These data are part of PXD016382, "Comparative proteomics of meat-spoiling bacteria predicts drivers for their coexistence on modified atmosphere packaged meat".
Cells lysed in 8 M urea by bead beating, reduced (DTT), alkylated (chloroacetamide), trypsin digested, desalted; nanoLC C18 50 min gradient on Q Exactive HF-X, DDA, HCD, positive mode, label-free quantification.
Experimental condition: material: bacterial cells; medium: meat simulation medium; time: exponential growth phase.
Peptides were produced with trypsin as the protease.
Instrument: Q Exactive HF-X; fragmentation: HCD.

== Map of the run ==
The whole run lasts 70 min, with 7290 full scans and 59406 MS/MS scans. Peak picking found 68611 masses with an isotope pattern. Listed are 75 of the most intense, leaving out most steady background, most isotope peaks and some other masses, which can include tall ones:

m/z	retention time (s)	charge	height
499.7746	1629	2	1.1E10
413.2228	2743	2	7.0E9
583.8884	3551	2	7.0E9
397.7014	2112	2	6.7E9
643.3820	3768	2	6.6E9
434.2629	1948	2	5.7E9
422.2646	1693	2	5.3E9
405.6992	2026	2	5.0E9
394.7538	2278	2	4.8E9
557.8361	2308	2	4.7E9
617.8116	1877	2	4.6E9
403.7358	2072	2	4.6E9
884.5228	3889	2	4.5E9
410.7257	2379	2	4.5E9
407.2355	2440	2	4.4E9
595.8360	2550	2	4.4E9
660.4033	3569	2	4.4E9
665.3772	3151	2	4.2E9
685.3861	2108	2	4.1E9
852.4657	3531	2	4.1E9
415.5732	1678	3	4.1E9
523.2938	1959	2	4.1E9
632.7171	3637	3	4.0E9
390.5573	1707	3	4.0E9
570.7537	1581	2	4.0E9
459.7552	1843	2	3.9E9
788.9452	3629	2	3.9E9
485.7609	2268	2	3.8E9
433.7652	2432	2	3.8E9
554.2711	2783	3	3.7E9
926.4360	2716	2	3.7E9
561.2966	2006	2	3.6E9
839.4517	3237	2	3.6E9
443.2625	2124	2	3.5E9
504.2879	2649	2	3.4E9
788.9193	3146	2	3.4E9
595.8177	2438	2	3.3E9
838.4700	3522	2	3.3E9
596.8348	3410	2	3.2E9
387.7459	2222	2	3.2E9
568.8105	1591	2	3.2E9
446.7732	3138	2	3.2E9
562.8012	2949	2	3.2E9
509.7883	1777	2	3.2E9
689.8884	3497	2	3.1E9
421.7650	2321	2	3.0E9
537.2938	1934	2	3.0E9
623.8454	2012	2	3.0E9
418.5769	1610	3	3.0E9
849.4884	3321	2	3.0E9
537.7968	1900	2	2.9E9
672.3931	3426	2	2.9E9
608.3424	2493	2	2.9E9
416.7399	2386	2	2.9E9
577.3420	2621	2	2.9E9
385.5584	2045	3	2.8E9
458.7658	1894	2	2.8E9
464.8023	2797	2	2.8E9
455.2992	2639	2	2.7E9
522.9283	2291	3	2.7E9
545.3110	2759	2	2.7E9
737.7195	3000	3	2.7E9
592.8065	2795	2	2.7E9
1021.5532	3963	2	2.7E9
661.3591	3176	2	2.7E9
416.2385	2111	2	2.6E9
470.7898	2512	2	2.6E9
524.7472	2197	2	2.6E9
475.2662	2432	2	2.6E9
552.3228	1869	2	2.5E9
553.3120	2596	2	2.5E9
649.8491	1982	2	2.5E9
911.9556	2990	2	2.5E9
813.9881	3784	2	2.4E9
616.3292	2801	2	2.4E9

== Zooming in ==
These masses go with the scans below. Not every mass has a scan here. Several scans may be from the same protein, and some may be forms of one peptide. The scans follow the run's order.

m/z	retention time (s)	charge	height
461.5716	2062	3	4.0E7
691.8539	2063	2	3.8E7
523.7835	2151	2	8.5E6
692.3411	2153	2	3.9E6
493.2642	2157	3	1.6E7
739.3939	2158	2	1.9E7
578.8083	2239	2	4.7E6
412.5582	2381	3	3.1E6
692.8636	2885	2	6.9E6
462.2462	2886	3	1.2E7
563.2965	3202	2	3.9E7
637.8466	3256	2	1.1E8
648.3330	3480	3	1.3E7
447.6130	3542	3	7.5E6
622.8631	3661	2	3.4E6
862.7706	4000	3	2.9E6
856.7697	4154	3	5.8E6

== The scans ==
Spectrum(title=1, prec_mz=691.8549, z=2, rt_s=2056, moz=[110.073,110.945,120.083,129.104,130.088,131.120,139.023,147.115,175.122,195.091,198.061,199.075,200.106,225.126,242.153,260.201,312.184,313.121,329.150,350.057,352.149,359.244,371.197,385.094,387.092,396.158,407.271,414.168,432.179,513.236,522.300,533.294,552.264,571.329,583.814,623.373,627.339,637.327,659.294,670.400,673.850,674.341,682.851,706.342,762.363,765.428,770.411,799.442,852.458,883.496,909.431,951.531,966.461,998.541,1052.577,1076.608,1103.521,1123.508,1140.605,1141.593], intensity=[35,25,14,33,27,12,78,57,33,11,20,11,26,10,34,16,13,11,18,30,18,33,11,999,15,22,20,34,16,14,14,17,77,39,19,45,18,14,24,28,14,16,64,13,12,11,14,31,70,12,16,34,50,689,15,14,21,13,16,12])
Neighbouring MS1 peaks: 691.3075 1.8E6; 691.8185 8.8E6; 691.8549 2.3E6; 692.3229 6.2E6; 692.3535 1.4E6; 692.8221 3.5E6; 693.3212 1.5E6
Peak assignments:
| m/z | ion |
|---|---|
| 852.458 | y7 |
| 682.851 | precursor-H2O++ |
| 147.115 | y1 |
| 951.531 | y8 |
| 414.168 | b4-H2O |
| 129.104 | y1-H2O |
| 130.088 | y1-NH3 |
| 407.271 | y3 |
| 583.814 | y10++ |
| 432.179 | b4 |
| 260.201 | y2 |
| 1052.577 | y9 |
| 637.327 | y5 |
| 513.236 | b5-H2O |
| 522.300 | y4 |
| 120.083 | immonium F |
| 1123.508 | b10 |
| 199.075 | b2-H2O |
| 313.121 | b3-H2O |
| 765.428 | y6 |
Top candidate: ESNTVSKDDFIK
Confidence: fairly high, 90%
Next best: none
Probably mixed in: IQEQLM(ox)PTIHR, charge 2, m/z 691.38; its peaks: y1 175.122, b2 242.153, y2 312.184, b3 371.197, y5 623.373, y6 770.411, y7 883.496, y9 1140.605

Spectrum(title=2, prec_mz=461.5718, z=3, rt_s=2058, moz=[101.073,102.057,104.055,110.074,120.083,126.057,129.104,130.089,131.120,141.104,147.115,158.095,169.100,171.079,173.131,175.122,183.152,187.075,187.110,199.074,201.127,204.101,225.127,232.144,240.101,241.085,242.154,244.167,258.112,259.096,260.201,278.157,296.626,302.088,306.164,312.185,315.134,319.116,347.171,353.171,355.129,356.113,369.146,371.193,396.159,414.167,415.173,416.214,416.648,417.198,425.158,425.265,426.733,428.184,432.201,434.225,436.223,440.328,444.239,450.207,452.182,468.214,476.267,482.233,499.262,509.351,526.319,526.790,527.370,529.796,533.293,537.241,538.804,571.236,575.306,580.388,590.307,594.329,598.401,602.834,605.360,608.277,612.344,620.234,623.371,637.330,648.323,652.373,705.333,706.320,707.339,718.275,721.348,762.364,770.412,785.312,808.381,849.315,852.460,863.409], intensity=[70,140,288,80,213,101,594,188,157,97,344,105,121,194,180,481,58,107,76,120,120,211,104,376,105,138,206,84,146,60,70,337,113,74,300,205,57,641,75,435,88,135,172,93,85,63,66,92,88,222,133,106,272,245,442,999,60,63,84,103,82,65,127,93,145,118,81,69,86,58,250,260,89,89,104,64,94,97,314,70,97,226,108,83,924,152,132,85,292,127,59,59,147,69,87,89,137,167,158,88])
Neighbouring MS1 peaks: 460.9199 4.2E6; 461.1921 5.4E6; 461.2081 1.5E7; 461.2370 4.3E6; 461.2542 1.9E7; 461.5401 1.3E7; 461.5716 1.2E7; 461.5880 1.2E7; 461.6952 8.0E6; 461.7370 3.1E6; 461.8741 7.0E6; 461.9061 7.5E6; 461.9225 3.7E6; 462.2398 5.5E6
Same neutral mass as scan 1, in a different charge state and at about the same time. Shared peaks include scan 1's y1, y2, y5 and y7.
Peak assignments:
| m/z | ion |
|---|---|
| 129.104 | y1-H2O |
| 147.115 | y1 |
| 426.733 | y7++ |
| 120.083 | immonium F |
| 130.089 | y1-NH3 |
| 852.460 | y7 |
| 637.330 | y5 |
| 102.057 | a1 |
| 476.267 | y8++ |
| 199.074 | b2-H2O |
| 575.306 | y10-NH3++ |
| 260.201 | y2 |
| 526.790 | y9++ |
| 414.167 | b4-H2O |
Top candidate: ESNTVSKDDFIK
Confidence: fairly high, 90%
Next best: none

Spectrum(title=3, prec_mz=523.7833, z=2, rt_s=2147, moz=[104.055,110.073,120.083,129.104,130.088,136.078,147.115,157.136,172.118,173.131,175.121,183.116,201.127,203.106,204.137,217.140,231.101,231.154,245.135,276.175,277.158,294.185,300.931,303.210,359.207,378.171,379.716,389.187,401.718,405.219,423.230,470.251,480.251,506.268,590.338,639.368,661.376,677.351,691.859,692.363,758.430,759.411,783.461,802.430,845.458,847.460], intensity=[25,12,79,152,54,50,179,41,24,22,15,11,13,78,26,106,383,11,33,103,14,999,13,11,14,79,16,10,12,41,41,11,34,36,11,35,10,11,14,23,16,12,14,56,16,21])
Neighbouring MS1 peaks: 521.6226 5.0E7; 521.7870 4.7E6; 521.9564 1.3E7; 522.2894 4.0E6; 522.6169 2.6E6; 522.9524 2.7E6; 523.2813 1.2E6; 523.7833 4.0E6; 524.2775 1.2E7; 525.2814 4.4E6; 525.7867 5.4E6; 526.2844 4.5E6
Peak assignments:
| m/z | ion |
|---|---|
| 147.115 | y1 |
| 129.104 | y1-H2O |
| 217.140 | a2 |
| 802.430 | y7 |
| 130.088 | y1-NH3 |
| 136.078 | immonium Y |
| 639.368 | y6 |
| 245.135 | b2 |
| 104.055 | immonium M |
| 401.718 | y7++ |
| 110.073 | immonium H |
Top candidate: MLYGLANHK
Confidence: fairly high, 90%
Next best: none

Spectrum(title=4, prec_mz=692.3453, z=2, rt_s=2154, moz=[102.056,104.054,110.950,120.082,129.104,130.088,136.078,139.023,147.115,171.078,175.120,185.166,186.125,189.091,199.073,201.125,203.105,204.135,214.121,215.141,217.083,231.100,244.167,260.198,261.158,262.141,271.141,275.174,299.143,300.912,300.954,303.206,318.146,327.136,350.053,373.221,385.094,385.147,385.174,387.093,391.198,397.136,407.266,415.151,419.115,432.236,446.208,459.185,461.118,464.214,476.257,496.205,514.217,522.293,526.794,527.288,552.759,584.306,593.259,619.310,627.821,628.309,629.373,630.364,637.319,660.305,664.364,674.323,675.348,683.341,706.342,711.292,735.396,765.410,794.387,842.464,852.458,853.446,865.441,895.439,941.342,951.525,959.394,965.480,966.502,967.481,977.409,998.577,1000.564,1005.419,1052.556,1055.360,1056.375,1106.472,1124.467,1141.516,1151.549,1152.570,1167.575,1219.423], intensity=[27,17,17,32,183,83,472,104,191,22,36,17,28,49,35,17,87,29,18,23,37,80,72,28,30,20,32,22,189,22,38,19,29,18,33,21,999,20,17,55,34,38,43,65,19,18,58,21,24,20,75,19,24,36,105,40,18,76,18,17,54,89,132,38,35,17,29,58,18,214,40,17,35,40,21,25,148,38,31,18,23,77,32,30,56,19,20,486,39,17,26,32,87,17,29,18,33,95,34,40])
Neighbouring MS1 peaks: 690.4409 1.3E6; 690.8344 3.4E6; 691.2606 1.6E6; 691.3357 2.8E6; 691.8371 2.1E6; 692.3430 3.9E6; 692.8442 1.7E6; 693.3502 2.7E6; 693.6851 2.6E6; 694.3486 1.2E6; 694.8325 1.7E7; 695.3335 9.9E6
Compared with scan 1, this peptide measures about 0.98 Da heavier. Shared peaks include scan 1's y2, y3, y4, y5, y6, y7, y8 and y9. Moved by the same mass, divided by the ion's charge: that scan's b10 to 1124.467, y10++ to 584.306.
Peak assignments:
| m/z | ion |
|---|---|
| 683.341 | precursor-H2O++ |
| 147.115 | y1 |
| 129.104 | y1-H2O |
| 852.458 | y7 |
| 526.794 | y9++ |
| 130.088 | y1-NH3 |
| 951.525 | y8 |
| 584.306 | y10++ |
| 476.257 | y8++ |
| 415.151 | b4-H2O |
| 627.821 | y11++ |
| 189.091 | a2 |
| 407.266 | y3 |
| 765.410 | y6 |
| 217.083 | b2 |
| 522.293 | y4 |
| 637.319 | y5 |
| 199.073 | b2-H2O |
| 1167.575 | y10 |
| 120.082 | immonium F |
| 959.394 | b9-H2O |
| 1124.467 | b10 |
| 260.198 | y2 |
| 102.056 | a1 |
| 1052.556 | y9 |
| 514.217 | b5-H2O |
| 977.409 | b9 |
| 619.310 | y5-H2O |
| 1106.472 | b10-H2O |
Top candidate: ESN(deam)TVSKDDFIK
Confidence: high, 99%
Next best: none

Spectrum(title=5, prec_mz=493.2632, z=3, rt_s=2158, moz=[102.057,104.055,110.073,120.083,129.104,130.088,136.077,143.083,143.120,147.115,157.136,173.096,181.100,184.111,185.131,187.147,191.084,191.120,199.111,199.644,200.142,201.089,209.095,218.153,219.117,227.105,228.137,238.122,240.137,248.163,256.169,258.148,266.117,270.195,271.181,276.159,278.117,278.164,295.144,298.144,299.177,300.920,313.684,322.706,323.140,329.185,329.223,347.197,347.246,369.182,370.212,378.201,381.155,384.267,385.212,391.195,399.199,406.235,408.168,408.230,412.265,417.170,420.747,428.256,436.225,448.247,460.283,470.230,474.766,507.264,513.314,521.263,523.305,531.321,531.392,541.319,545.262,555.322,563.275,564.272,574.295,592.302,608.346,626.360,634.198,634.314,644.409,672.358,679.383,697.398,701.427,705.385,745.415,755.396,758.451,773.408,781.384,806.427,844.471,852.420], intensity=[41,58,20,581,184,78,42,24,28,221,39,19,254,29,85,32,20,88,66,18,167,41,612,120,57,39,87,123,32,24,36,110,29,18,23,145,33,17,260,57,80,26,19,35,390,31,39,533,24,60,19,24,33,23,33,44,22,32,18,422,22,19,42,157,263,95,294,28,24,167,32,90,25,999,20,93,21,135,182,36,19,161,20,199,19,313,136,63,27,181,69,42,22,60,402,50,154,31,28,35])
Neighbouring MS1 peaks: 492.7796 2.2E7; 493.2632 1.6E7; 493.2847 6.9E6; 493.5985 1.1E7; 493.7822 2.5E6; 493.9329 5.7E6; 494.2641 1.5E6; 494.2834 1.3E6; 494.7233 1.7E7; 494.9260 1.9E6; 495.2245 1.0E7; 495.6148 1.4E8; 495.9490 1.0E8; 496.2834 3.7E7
Peak assignments:
| m/z | ion |
|---|---|
| 120.083 | immonium F |
| 347.197 | y3 |
| 634.314 | y6 |
| 147.115 | y1 |
| 626.360 | b6 |
| 129.104 | y1-H2O |
| 563.275 | y5 |
| 697.398 | b7 |
| 200.142 | y2-H2O |
| 781.384 | y7 |
| 555.322 | b5 |
| 218.153 | y2 |
| 448.247 | y4 |
| 130.088 | y1-NH3 |
| 369.182 | internal PEAA |
| 298.144 | internal PEA |
| 391.195 | y7++ |
| 102.057 | immonium E |
| 329.223 | b3 |
| 852.420 | y8 |
| 329.185 | y3-H2O |
| 844.471 | b8 |
| 679.383 | b7-H2O |
| 545.262 | y5-H2O |
| 608.346 | b6-H2O |
| 417.170 | internal ADTE |
| 313.684 | b6++ |
| 278.164 | b5++ |
Top candidate: KVTPEAAFADTEAK
Confidence: high, 99%
Next best: none

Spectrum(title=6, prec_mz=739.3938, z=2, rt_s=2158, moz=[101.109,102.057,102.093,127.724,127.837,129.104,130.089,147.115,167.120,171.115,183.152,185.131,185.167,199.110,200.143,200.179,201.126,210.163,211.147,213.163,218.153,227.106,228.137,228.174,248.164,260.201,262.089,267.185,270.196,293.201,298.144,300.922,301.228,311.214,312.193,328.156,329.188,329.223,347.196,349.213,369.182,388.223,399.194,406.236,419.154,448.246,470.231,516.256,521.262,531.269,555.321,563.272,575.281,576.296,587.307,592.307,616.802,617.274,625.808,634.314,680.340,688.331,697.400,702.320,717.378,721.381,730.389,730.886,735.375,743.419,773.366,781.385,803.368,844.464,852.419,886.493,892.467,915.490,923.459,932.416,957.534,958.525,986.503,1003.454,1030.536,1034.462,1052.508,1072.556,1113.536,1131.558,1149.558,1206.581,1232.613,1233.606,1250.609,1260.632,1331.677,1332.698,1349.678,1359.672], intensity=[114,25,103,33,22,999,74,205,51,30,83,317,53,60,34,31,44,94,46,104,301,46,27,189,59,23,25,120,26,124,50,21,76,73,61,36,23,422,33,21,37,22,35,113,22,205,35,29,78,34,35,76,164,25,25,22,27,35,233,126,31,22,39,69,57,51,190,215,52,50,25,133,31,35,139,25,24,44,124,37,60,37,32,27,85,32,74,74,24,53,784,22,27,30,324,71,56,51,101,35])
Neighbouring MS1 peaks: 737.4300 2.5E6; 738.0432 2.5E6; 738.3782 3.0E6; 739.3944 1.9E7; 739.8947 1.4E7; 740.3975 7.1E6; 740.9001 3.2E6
The same neutral mass as scan 5, in a different charge state and at about the same time. Shared peaks include that scan's y1, y2, y3, y4, y5, y6, y7 and y8.
Peak assignments:
| m/z | ion |
|---|---|
| 129.104 | y1-H2O |
| 1149.558 | y11 |
| 329.223 | b3 |
| 1250.609 | y12 |
| 218.153 | y2 |
| 625.808 | y12++ |
| 730.886 | precursor-H2O++ M+1 |
| 147.115 | y1 |
| 448.246 | y4 |
| 730.389 | precursor-H2O++ |
| 228.174 | b2 |
| 575.281 | y11++ |
| 852.419 | y8 |
| 781.385 | y7 |
| 634.314 | y6 |
| 923.459 | y9 |
| 101.109 | a1 |
| 1349.678 | y13 |
| 210.163 | b2-H2O |
| 1030.536 | b10 |
| 563.272 | y5 |
| 301.228 | a3 |
| 130.089 | y1-NH3 |
| 1052.508 | y10 |
| 311.214 | b3-H2O |
| 1260.632 | b12 |
| 312.193 | b3-NH3 |
| 199.110 | internal TP |
| 1331.677 | b13 |
| 1131.558 | y11-H2O |
| 298.144 | internal PEA |
| 227.106 | internal PE |
| 211.147 | b2-NH3 |
| 201.126 | y2-NH3 |
| 697.400 | b7 |
| 369.182 | internal PEAA |
| 328.156 | internal TPE |
| 399.194 | internal TPEA |
| 844.464 | b8 |
| 555.321 | b5 |
| 200.143 | y2-H2O |
| 347.196 | y3 |
| 200.179 | a2 |
| 171.115 | internal TP-CO |
| 516.256 | internal PEAAF |
| 616.802 | y12-H2O++ |
| 102.057 | immonium E |
| 329.188 | y3-H2O |
Top candidate: KVTPEAAFADTEAK
Confidence: high, 99%
Next best: none

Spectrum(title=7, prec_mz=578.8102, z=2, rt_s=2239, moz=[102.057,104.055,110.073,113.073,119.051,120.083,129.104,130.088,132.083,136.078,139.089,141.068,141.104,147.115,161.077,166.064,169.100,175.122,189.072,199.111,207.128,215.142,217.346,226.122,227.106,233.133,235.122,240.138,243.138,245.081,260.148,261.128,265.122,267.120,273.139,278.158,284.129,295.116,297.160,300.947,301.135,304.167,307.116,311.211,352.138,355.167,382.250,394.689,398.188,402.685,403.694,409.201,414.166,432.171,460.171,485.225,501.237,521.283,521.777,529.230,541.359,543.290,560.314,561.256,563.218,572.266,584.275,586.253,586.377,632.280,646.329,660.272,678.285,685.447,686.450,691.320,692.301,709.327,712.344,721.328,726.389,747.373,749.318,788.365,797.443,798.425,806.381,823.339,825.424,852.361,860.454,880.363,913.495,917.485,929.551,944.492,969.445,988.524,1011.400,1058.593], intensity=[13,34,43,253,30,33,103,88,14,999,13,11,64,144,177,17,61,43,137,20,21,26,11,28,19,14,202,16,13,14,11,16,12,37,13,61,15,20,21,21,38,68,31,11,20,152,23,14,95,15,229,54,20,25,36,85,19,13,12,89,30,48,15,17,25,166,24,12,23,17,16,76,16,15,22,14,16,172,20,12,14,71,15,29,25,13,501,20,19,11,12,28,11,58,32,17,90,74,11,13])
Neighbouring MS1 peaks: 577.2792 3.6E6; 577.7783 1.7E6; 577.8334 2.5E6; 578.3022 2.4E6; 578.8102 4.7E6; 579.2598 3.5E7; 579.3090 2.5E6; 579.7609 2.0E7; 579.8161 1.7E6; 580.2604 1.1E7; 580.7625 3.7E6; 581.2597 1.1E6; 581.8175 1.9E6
Peak assignments:
| m/z | ion |
|---|---|
| 988.524 | y9 |
| 747.373 | y6 |
| 304.167 | y2 |
| 141.104 | a2 |
| 169.100 | b2 |
| 917.485 | y8 |
| 543.290 | y10++ |
| 175.122 | y1 |
| 297.160 | b4 |
| 240.138 | b3 |
| 646.329 | y5 |
| 102.057 | immonium E |
| 860.454 | y7 |
Top candidate: APAGITNLDER
Confidence: fairly high, 90%
Next best: none
Probably mixed in: GMYPHYMMK, charge 2, m/z 579.26; its peaks: y1 147.115, b2 189.072, y2 278.158, b3 352.138, y3 409.201, y4 572.266, b5 586.253, y5 709.327, b6 749.318, y6 806.381, b7 880.363, y7 969.445, b8 1011.400

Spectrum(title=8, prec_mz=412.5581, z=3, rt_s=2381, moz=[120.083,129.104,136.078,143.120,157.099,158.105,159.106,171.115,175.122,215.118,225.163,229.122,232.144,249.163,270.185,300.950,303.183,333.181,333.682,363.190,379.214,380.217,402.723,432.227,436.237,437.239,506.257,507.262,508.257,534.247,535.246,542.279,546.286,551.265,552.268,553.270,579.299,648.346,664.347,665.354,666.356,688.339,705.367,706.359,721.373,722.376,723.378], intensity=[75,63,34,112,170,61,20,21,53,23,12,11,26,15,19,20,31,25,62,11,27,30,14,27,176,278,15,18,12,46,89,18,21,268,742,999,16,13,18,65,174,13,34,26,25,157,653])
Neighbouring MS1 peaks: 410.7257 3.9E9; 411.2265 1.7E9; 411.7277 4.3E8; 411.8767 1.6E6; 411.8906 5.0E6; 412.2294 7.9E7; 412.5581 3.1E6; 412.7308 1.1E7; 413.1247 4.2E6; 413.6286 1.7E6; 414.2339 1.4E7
Peak assignments: -
Top candidate: unidentified

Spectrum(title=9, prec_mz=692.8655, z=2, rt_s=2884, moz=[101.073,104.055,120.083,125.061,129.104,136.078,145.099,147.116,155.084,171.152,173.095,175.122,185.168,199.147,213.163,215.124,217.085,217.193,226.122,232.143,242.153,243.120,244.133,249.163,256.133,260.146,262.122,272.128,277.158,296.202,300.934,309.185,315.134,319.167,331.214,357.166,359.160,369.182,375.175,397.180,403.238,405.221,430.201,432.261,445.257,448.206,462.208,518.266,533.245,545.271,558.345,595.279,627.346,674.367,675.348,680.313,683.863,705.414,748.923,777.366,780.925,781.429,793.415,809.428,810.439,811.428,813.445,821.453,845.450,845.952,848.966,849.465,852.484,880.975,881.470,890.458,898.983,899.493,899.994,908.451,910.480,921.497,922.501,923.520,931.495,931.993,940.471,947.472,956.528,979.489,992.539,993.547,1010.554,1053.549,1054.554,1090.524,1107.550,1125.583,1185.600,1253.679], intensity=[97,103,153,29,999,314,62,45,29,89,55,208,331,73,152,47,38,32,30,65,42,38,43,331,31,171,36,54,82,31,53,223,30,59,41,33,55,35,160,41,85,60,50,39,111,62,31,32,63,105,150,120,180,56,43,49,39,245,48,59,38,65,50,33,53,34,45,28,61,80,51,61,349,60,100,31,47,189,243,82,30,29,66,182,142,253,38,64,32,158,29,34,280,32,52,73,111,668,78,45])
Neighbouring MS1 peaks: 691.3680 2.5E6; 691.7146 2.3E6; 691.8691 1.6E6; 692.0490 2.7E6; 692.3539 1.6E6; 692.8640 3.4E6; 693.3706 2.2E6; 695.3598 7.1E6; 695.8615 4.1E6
Peak assignments:
| m/z | ion |
|---|---|
| 1125.583 | y10 |
| 852.484 | y7 |
| 1010.554 | y9 |
| 705.414 | y6 |
| 175.122 | y1 |
| 923.520 | y8 |
| 627.346 | y11++ |
| 260.146 | b2 |
| 375.175 | b3 |
| 120.083 | immonium F |
| 558.345 | y5 |
| 445.257 | y4 |
| 104.055 | immonium M |
| 232.143 | y2 |
| 533.245 | b5 |
| 680.313 | b6 |
| 1253.679 | y11 |
| 331.214 | y3 |
| 683.863 | precursor-H2O++ |
| 940.471 | b8 |
| 243.120 | b2-NH3 |
| 993.547 | y9-H2O M+1 |
| 357.166 | b3-H2O |
| 462.208 | b4 |
| 992.539 | y9-H2O |
Top candidate: MKDSAFFINVGR
Confidence: high, 99%
Next best: none
Probably mixed in: YLQADVVFEGDK, charge 2, m/z 692.35; its peaks: y1 147.116, b2 277.158, y3 319.167, b3 405.221, y4 448.206, y5 595.279, y7 793.415, y8 908.451, y9 979.489, y10 1107.550

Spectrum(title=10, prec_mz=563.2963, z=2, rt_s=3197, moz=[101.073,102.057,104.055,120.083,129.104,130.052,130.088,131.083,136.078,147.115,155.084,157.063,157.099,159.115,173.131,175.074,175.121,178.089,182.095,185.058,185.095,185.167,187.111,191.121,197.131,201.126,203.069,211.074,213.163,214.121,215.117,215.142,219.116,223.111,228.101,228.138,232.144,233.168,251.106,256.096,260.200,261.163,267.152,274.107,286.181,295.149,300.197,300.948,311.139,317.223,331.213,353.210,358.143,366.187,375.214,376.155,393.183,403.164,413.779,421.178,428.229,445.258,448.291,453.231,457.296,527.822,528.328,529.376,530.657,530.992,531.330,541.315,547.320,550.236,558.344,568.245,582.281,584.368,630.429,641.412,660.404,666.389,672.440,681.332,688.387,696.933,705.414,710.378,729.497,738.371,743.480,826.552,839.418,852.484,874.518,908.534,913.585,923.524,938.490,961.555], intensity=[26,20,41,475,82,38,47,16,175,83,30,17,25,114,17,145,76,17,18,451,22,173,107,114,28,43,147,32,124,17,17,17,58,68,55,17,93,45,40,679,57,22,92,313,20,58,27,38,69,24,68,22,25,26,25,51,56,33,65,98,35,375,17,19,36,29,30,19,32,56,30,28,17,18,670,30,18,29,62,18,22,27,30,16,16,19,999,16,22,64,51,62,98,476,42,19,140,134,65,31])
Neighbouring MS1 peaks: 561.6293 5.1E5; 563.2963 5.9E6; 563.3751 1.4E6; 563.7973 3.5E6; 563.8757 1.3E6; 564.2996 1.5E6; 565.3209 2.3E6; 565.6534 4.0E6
Against scan 9, the neutral mass is about 259.14 Da lighter. Recurring here: that scan's y1, y2, y3, y4, y5, y6, y7 and y8. Moved by the same mass: scan 9's b4 to 203.069 (b2 here), b5 to 274.107 (b3 here), b6 to 421.178 (b4 here), b8 to 681.332 (b6 here).
Peak assignments:
| m/z | ion |
|---|---|
| 705.414 | y6 |
| 256.096 | b3-H2O |
| 558.344 | y5 |
| 852.484 | y7 |
| 120.083 | immonium F |
| 185.058 | b2-H2O |
| 445.258 | y4 |
| 274.107 | b3 |
| 203.069 | b2 |
| 175.074 | a2 |
| 923.524 | y8 |
| 191.121 | internal AF-CO |
| 421.178 | b4 |
| 232.144 | y2 |
| 267.152 | internal FF-CO |
| 129.104 | internal VG-CO |
| 175.121 | y1 |
| 331.213 | y3 |
| 219.116 | internal AF |
| 295.149 | internal FF |
| 393.183 | a4 |
| 233.168 | internal FI-CO |
| 428.229 | y4-NH3 |
| 403.164 | b4-H2O |
| 568.245 | b5 |
| 541.315 | y5-NH3 |
| 366.187 | internal AFF |
| 157.099 | internal VG |
| 353.210 | y6++ |
| 261.163 | internal FI |
| 550.236 | b5-H2O |
| 215.117 | y2-NH3 |
| 214.121 | internal NV |
| 228.138 | internal IN |
| 688.387 | y6-NH3 |
| 681.332 | b6 |
Top candidate: DSAFFINVGR
Confidence: high, 99%
Next best: none
Probably mixed in: YSMALLEVAK, charge 2, m/z 562.81; its peaks: y1 147.115, b2 251.106, y3 317.223, y6 672.440, y7 743.480, y8 874.518, y9 961.555

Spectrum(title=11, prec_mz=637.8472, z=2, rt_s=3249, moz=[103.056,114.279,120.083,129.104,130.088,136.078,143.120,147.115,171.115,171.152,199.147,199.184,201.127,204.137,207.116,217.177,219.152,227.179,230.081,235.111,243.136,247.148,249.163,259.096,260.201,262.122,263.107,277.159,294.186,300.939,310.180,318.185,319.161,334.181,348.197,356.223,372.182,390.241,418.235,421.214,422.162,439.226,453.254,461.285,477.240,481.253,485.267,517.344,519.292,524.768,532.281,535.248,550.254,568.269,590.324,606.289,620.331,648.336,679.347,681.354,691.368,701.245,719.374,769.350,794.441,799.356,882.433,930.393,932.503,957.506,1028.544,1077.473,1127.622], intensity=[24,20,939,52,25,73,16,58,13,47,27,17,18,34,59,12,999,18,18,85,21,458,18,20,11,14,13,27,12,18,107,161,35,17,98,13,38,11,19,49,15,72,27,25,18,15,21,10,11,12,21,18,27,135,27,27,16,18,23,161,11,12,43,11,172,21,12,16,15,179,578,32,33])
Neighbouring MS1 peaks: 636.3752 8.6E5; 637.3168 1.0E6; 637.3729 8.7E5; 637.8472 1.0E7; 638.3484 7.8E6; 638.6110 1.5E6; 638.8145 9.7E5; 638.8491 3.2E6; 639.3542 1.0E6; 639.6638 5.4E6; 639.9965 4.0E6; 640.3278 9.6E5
Peak assignments:
| m/z | ion |
|---|---|
| 219.152 | a2 |
| 120.083 | immonium F |
| 1028.544 | y8 |
| 247.148 | b2 |
| 957.506 | y7 |
| 794.441 | y6 |
| 318.185 | b3 |
| 681.354 | y5 |
| 568.269 | y4 |
| 310.180 | y2 |
| 348.197 | internal AYL |
| 235.111 | internal AY |
| 136.078 | immonium Y |
| 439.226 | y3 |
| 207.116 | internal AY-CO |
| 147.115 | y1 |
| 129.104 | y1-H2O |
| 421.214 | y3-H2O |
| 372.182 | internal IEE |
| 1127.622 | y9 |
| 453.254 | a4 |
| 277.159 | internal YL |
| 550.254 | y4-H2O |
| 130.088 | y1-NH3 |
| 461.285 | internal AYLI |
| 485.267 | internal LIEE |
| 243.136 | internal IE |
| 259.096 | internal EE |
| 535.248 | internal IEEY |
| 227.179 | internal LI |
| 249.163 | internal YL-CO |
| 199.184 | internal LI-CO |
| 334.181 | internal VAY |
| 143.120 | internal VA-CO |
| 422.162 | internal EEY |
| 481.253 | b4 |
| 171.115 | internal VA |
| 356.223 | internal LIE |
| 390.241 | internal YLI |
| 519.292 | internal YLIE |
Top candidate: FVAYLIEEYK
Confidence: high, 99%
Next best: none

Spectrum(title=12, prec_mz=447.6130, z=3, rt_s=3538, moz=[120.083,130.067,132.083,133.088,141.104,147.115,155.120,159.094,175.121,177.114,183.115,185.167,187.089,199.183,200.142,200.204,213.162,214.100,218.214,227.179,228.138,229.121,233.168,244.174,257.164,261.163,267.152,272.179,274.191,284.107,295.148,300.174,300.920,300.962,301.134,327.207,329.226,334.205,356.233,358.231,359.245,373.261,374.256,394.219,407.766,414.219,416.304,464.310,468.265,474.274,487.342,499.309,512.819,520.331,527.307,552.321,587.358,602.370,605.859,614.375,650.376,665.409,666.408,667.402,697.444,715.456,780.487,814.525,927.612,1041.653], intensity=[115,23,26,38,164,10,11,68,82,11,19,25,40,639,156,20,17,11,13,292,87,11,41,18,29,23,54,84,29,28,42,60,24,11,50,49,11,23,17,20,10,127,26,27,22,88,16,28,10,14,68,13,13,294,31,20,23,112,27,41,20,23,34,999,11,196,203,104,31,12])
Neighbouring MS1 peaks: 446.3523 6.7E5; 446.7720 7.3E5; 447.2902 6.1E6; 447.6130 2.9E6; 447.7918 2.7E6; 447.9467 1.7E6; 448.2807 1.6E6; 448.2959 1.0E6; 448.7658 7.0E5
Peak assignments:
| m/z | ion |
|---|---|
| 715.456 | y6 |
| 200.142 | y3-NH3++ |
| 602.370 | y5 |
| 814.525 | y7 |
| 414.219 | b3 |
| 272.179 | a2 |
| 487.342 | y4 |
| 159.094 | immonium W |
| 300.174 | b2 |
| 327.207 | internal NLV |
| 614.375 | y10++ |
| 927.612 | y8 |
| 527.307 | b4 |
| 464.310 | y8++ |
| 605.859 | y10-NH3++ |
| 407.766 | y7++ |
| 358.231 | y6++ |
| 244.174 | y4++ |
| 416.304 | y3 |
| 512.819 | y9-NH3++ |
| 499.309 | a4 |
| 1041.653 | y9 |
| 697.444 | y6-H2O |
| 147.115 | y1 |
Top candidate: LWNLVLDALRK
Confidence: high, 99%
Next best: none

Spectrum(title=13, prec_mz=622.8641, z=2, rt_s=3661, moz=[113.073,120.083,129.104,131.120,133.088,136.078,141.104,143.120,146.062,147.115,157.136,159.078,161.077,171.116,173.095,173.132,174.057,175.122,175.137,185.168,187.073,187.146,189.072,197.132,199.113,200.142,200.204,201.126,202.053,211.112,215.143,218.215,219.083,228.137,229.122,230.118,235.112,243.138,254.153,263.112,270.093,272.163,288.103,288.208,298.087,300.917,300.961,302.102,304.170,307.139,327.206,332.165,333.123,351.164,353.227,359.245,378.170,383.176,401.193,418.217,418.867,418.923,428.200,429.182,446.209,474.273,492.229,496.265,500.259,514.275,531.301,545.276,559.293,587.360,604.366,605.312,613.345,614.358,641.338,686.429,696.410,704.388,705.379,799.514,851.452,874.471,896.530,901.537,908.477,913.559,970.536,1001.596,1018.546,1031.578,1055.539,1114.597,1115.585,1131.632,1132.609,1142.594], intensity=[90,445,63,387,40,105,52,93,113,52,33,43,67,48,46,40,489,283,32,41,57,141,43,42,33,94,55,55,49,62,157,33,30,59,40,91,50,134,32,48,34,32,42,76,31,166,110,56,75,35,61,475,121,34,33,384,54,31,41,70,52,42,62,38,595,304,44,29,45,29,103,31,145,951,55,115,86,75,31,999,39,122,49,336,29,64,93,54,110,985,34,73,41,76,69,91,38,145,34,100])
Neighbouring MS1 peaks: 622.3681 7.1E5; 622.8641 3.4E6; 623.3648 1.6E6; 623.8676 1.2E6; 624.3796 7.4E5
Peak assignments:
| m/z | ion |
|---|---|
| 686.429 | y6 |
| 913.559 | y8 |
| 587.360 | y5 |
| 446.209 | b3 |
| 332.165 | b2 |
| 359.245 | y3 |
| 799.514 | y7 |
| 474.273 | y4 |
| 175.122 | y1 |
| 559.293 | b4 |
| 1131.632 | y9 |
| 333.123 | internal W(diox)N |
| 531.301 | a4 |
| 200.142 | internal NL-CO |
| 896.530 | y8-NH3 |
| 1114.597 | y9-NH3 |
| 288.208 | y2 |
| 304.170 | a2 |
| 418.217 | a3 |
| 428.200 | b3-H2O |
| 327.206 | internal NLV |
| 228.137 | internal NL |
| 187.073 | internal DA |
| 201.126 | internal LD-CO |
| 159.078 | internal DA-CO |
| 229.122 | internal LD |
| 429.182 | b3-NH3 |
| 545.276 | internal W(diox)NLV |
| 641.338 | b5-NH3 |
Top candidate: LW(diox)NLVLDALR
Confidence: fairly high, 90%
Next best: none

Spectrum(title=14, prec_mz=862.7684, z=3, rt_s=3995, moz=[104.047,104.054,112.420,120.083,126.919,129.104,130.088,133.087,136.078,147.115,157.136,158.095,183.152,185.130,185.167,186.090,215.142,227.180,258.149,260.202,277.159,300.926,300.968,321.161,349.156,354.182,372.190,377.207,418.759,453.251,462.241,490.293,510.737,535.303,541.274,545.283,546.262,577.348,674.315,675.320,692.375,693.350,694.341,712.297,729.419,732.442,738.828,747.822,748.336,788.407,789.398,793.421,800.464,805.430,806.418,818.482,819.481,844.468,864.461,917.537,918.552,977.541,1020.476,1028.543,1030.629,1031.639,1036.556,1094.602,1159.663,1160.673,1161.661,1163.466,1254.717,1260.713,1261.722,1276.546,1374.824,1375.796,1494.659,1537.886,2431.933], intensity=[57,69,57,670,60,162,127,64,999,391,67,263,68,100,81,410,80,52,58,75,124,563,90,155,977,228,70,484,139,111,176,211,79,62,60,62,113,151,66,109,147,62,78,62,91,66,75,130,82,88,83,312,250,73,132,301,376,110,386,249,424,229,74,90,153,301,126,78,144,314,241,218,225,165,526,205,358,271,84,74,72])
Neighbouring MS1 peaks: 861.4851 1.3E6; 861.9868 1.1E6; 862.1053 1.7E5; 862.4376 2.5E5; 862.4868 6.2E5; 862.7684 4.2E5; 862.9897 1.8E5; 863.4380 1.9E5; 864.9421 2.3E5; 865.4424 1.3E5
Peak assignments:
| m/z | ion |
|---|---|
| 120.083 | immonium F |
| 147.115 | y1 |
| 864.461 | y8 |
| 793.421 | y7 |
| 800.464 | y8-CH4SO |
| 1161.661 | y11 |
| 977.541 | y9 |
| 1163.466 | b10 |
| 1276.546 | b11 |
| 129.104 | y1-H2O |
| 577.348 | y5 |
| 692.375 | y6 |
| 747.822 | b13++ |
| 130.088 | y1-NH3 |
| 729.419 | y7-CH4SO |
| 1494.659 | b13 |
| 260.202 | y2 |
| 738.828 | b13-H2O++ |
| 104.054 | immonium M |
| 712.297 | b12++ |
Top candidate: DKVDQMTDDDIFALLATDGM(ox)LIK via the M+2 peak
Confidence: high, 99%
Next best: none

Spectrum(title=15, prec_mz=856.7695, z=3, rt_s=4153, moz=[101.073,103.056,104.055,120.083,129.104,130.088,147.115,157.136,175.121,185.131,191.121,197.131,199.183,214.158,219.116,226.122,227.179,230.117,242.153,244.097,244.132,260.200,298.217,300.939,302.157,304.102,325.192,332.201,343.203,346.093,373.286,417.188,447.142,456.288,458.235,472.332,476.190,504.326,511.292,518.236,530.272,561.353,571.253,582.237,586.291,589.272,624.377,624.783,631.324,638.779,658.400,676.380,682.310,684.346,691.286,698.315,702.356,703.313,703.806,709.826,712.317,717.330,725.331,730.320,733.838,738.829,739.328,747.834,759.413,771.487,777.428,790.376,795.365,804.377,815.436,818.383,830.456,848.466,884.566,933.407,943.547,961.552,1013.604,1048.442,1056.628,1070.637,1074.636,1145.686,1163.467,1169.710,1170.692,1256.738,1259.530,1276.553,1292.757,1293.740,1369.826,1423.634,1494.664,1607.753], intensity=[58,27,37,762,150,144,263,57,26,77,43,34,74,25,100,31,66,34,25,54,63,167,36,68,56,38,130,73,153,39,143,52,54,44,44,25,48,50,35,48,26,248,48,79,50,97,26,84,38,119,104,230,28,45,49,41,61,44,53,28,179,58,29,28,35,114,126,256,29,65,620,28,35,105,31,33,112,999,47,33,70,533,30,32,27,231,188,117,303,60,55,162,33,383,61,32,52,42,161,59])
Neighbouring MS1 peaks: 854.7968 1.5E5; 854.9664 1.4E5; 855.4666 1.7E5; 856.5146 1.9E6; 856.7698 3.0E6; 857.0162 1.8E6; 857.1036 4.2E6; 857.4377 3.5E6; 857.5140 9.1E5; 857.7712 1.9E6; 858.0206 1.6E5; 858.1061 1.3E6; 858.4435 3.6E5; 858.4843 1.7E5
Peak assignments:
| m/z | ion |
|---|---|
| 848.466 | y8 |
| 120.083 | immonium F |
| 777.428 | y7 |
| 961.552 | y9 |
| 1276.553 | b11 |
| 1163.467 | b10 |
| 147.115 | y1 |
| 747.834 | b13++ |
| 561.353 | y5 |
| 676.380 | y6 |
| 1074.636 | y10 |
| 712.317 | b12++ |
| 260.200 | y2 |
| 1494.664 | b13 |
| 343.203 | b3 |
| 129.104 | y1-H2O |
| 130.088 | y1-NH3 |
| 373.286 | y3 |
| 325.192 | b3-H2O |
| 739.328 | b13-NH3++ |
| 638.779 | b11++ |
| 1145.686 | y11 |
| 738.829 | b13-H2O++ |
| 830.456 | y8-H2O |
| 804.377 | b14++ |
| 219.116 | internal FA |
| 582.237 | b10++ |
| 185.131 | internal AL |
| 199.183 | internal LL-CO |
| 332.201 | internal IFA |
| 943.547 | y9-H2O |
| 227.179 | internal LL |
| 244.132 | b2 |
| 1292.757 | y12 |
| 1607.753 | b14 |
| 717.330 | b6 |
| 101.073 | immonium Q |
| 157.136 | internal AL-CO |
| 302.157 | internal GML |
| 447.142 | internal TDDD |
| 244.097 | internal DQ |
| 703.806 | b12-NH3++ |
| 417.188 | internal DGML |
| 586.291 | b5 |
| 504.326 | y4 |
| 476.190 | internal DQMT |
| 703.313 | b12-H2O++ |
| 458.235 | b4 |
| 191.121 | internal FA-CO |
| 1423.634 | b12 |
| 346.093 | internal DDD |
| 304.102 | internal DGM |
| 104.055 | immonium M |
| 298.217 | internal ALL |
| 795.365 | b14-H2O++ |
| 818.383 | b7 |
| 1259.530 | b11-NH3 |
| 933.407 | b8 |
| 1048.442 | b9 |
| 226.122 | b2-H2O |
| 759.413 | y7-H2O |
| 1056.628 | y10-H2O |
Top candidate: DKVDQMTDDDIFALLATDGMLIK
Confidence: high, 99%
Next best: none

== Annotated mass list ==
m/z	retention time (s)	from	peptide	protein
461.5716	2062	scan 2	ESNTVSKDDFIK	thrS
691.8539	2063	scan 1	ESNTVSKDDFIK	thrS
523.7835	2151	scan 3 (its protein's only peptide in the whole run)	MLYGLANHK	Amino acid permease (A0A1D2JQP7) (rests on one peptide)
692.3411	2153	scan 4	ESN(deam)TVSKDDFIK	thrS
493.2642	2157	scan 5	KVTPEAAFADTEAK	Nitroreductase domain-containing protein (A0A1D2LTW5)
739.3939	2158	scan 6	KVTPEAAFADTEAK	Nitroreductase domain-containing protein (A0A1D2LTW5)
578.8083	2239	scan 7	APAGITNLDER	tmcAL
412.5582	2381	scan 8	unlabelled	-
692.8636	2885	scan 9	MKDSAFFINVGR	Bifunctional glyoxylate/hydroxypyruvate reductase B (A0A1D2LQ16)
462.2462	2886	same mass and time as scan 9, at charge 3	MKDSAFFINVGR	Bifunctional glyoxylate/hydroxypyruvate reductase B (A0A1D2LQ16)
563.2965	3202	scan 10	DSAFFINVGR	Bifunctional glyoxylate/hydroxypyruvate reductase B (A0A1D2LQ16)
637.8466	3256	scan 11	FVAYLIEEYK	thrS
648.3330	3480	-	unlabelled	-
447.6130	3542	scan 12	LWNLVLDALRK	Nitroreductase domain-containing protein (A0A1D2LTW5)
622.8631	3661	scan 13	LW(diox)NLVLDALR	Nitroreductase domain-containing protein (A0A1D2LTW5)
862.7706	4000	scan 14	DKVDQMTDDDIFALLATDGM(ox)LIK via the M+2 peak	yusI
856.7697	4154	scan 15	DKVDQMTDDDIFALLATDGMLIK	yusI

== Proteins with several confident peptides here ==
- Scans 1, 2, 4 and 11: 2 peptides of Threonine--tRNA ligase (thrS, A0A2X0S0J4). These scans cover residues 524-533 and 619-630 of its 640 residues.
- Scans 5, 6, 12 and 13: 3 peptides of Nitroreductase domain-containing protein (CNY62_02820, A0A1D2LTW5). These scans cover residues 62-85 of its 200 residues.
- Scans 9 and 10: 2 peptides of Bifunctional glyoxylate/hydroxypyruvate reductase B (CNY62_03675, A0A1D2LQ16). These scans cover residues 229-240 of its 322 residues.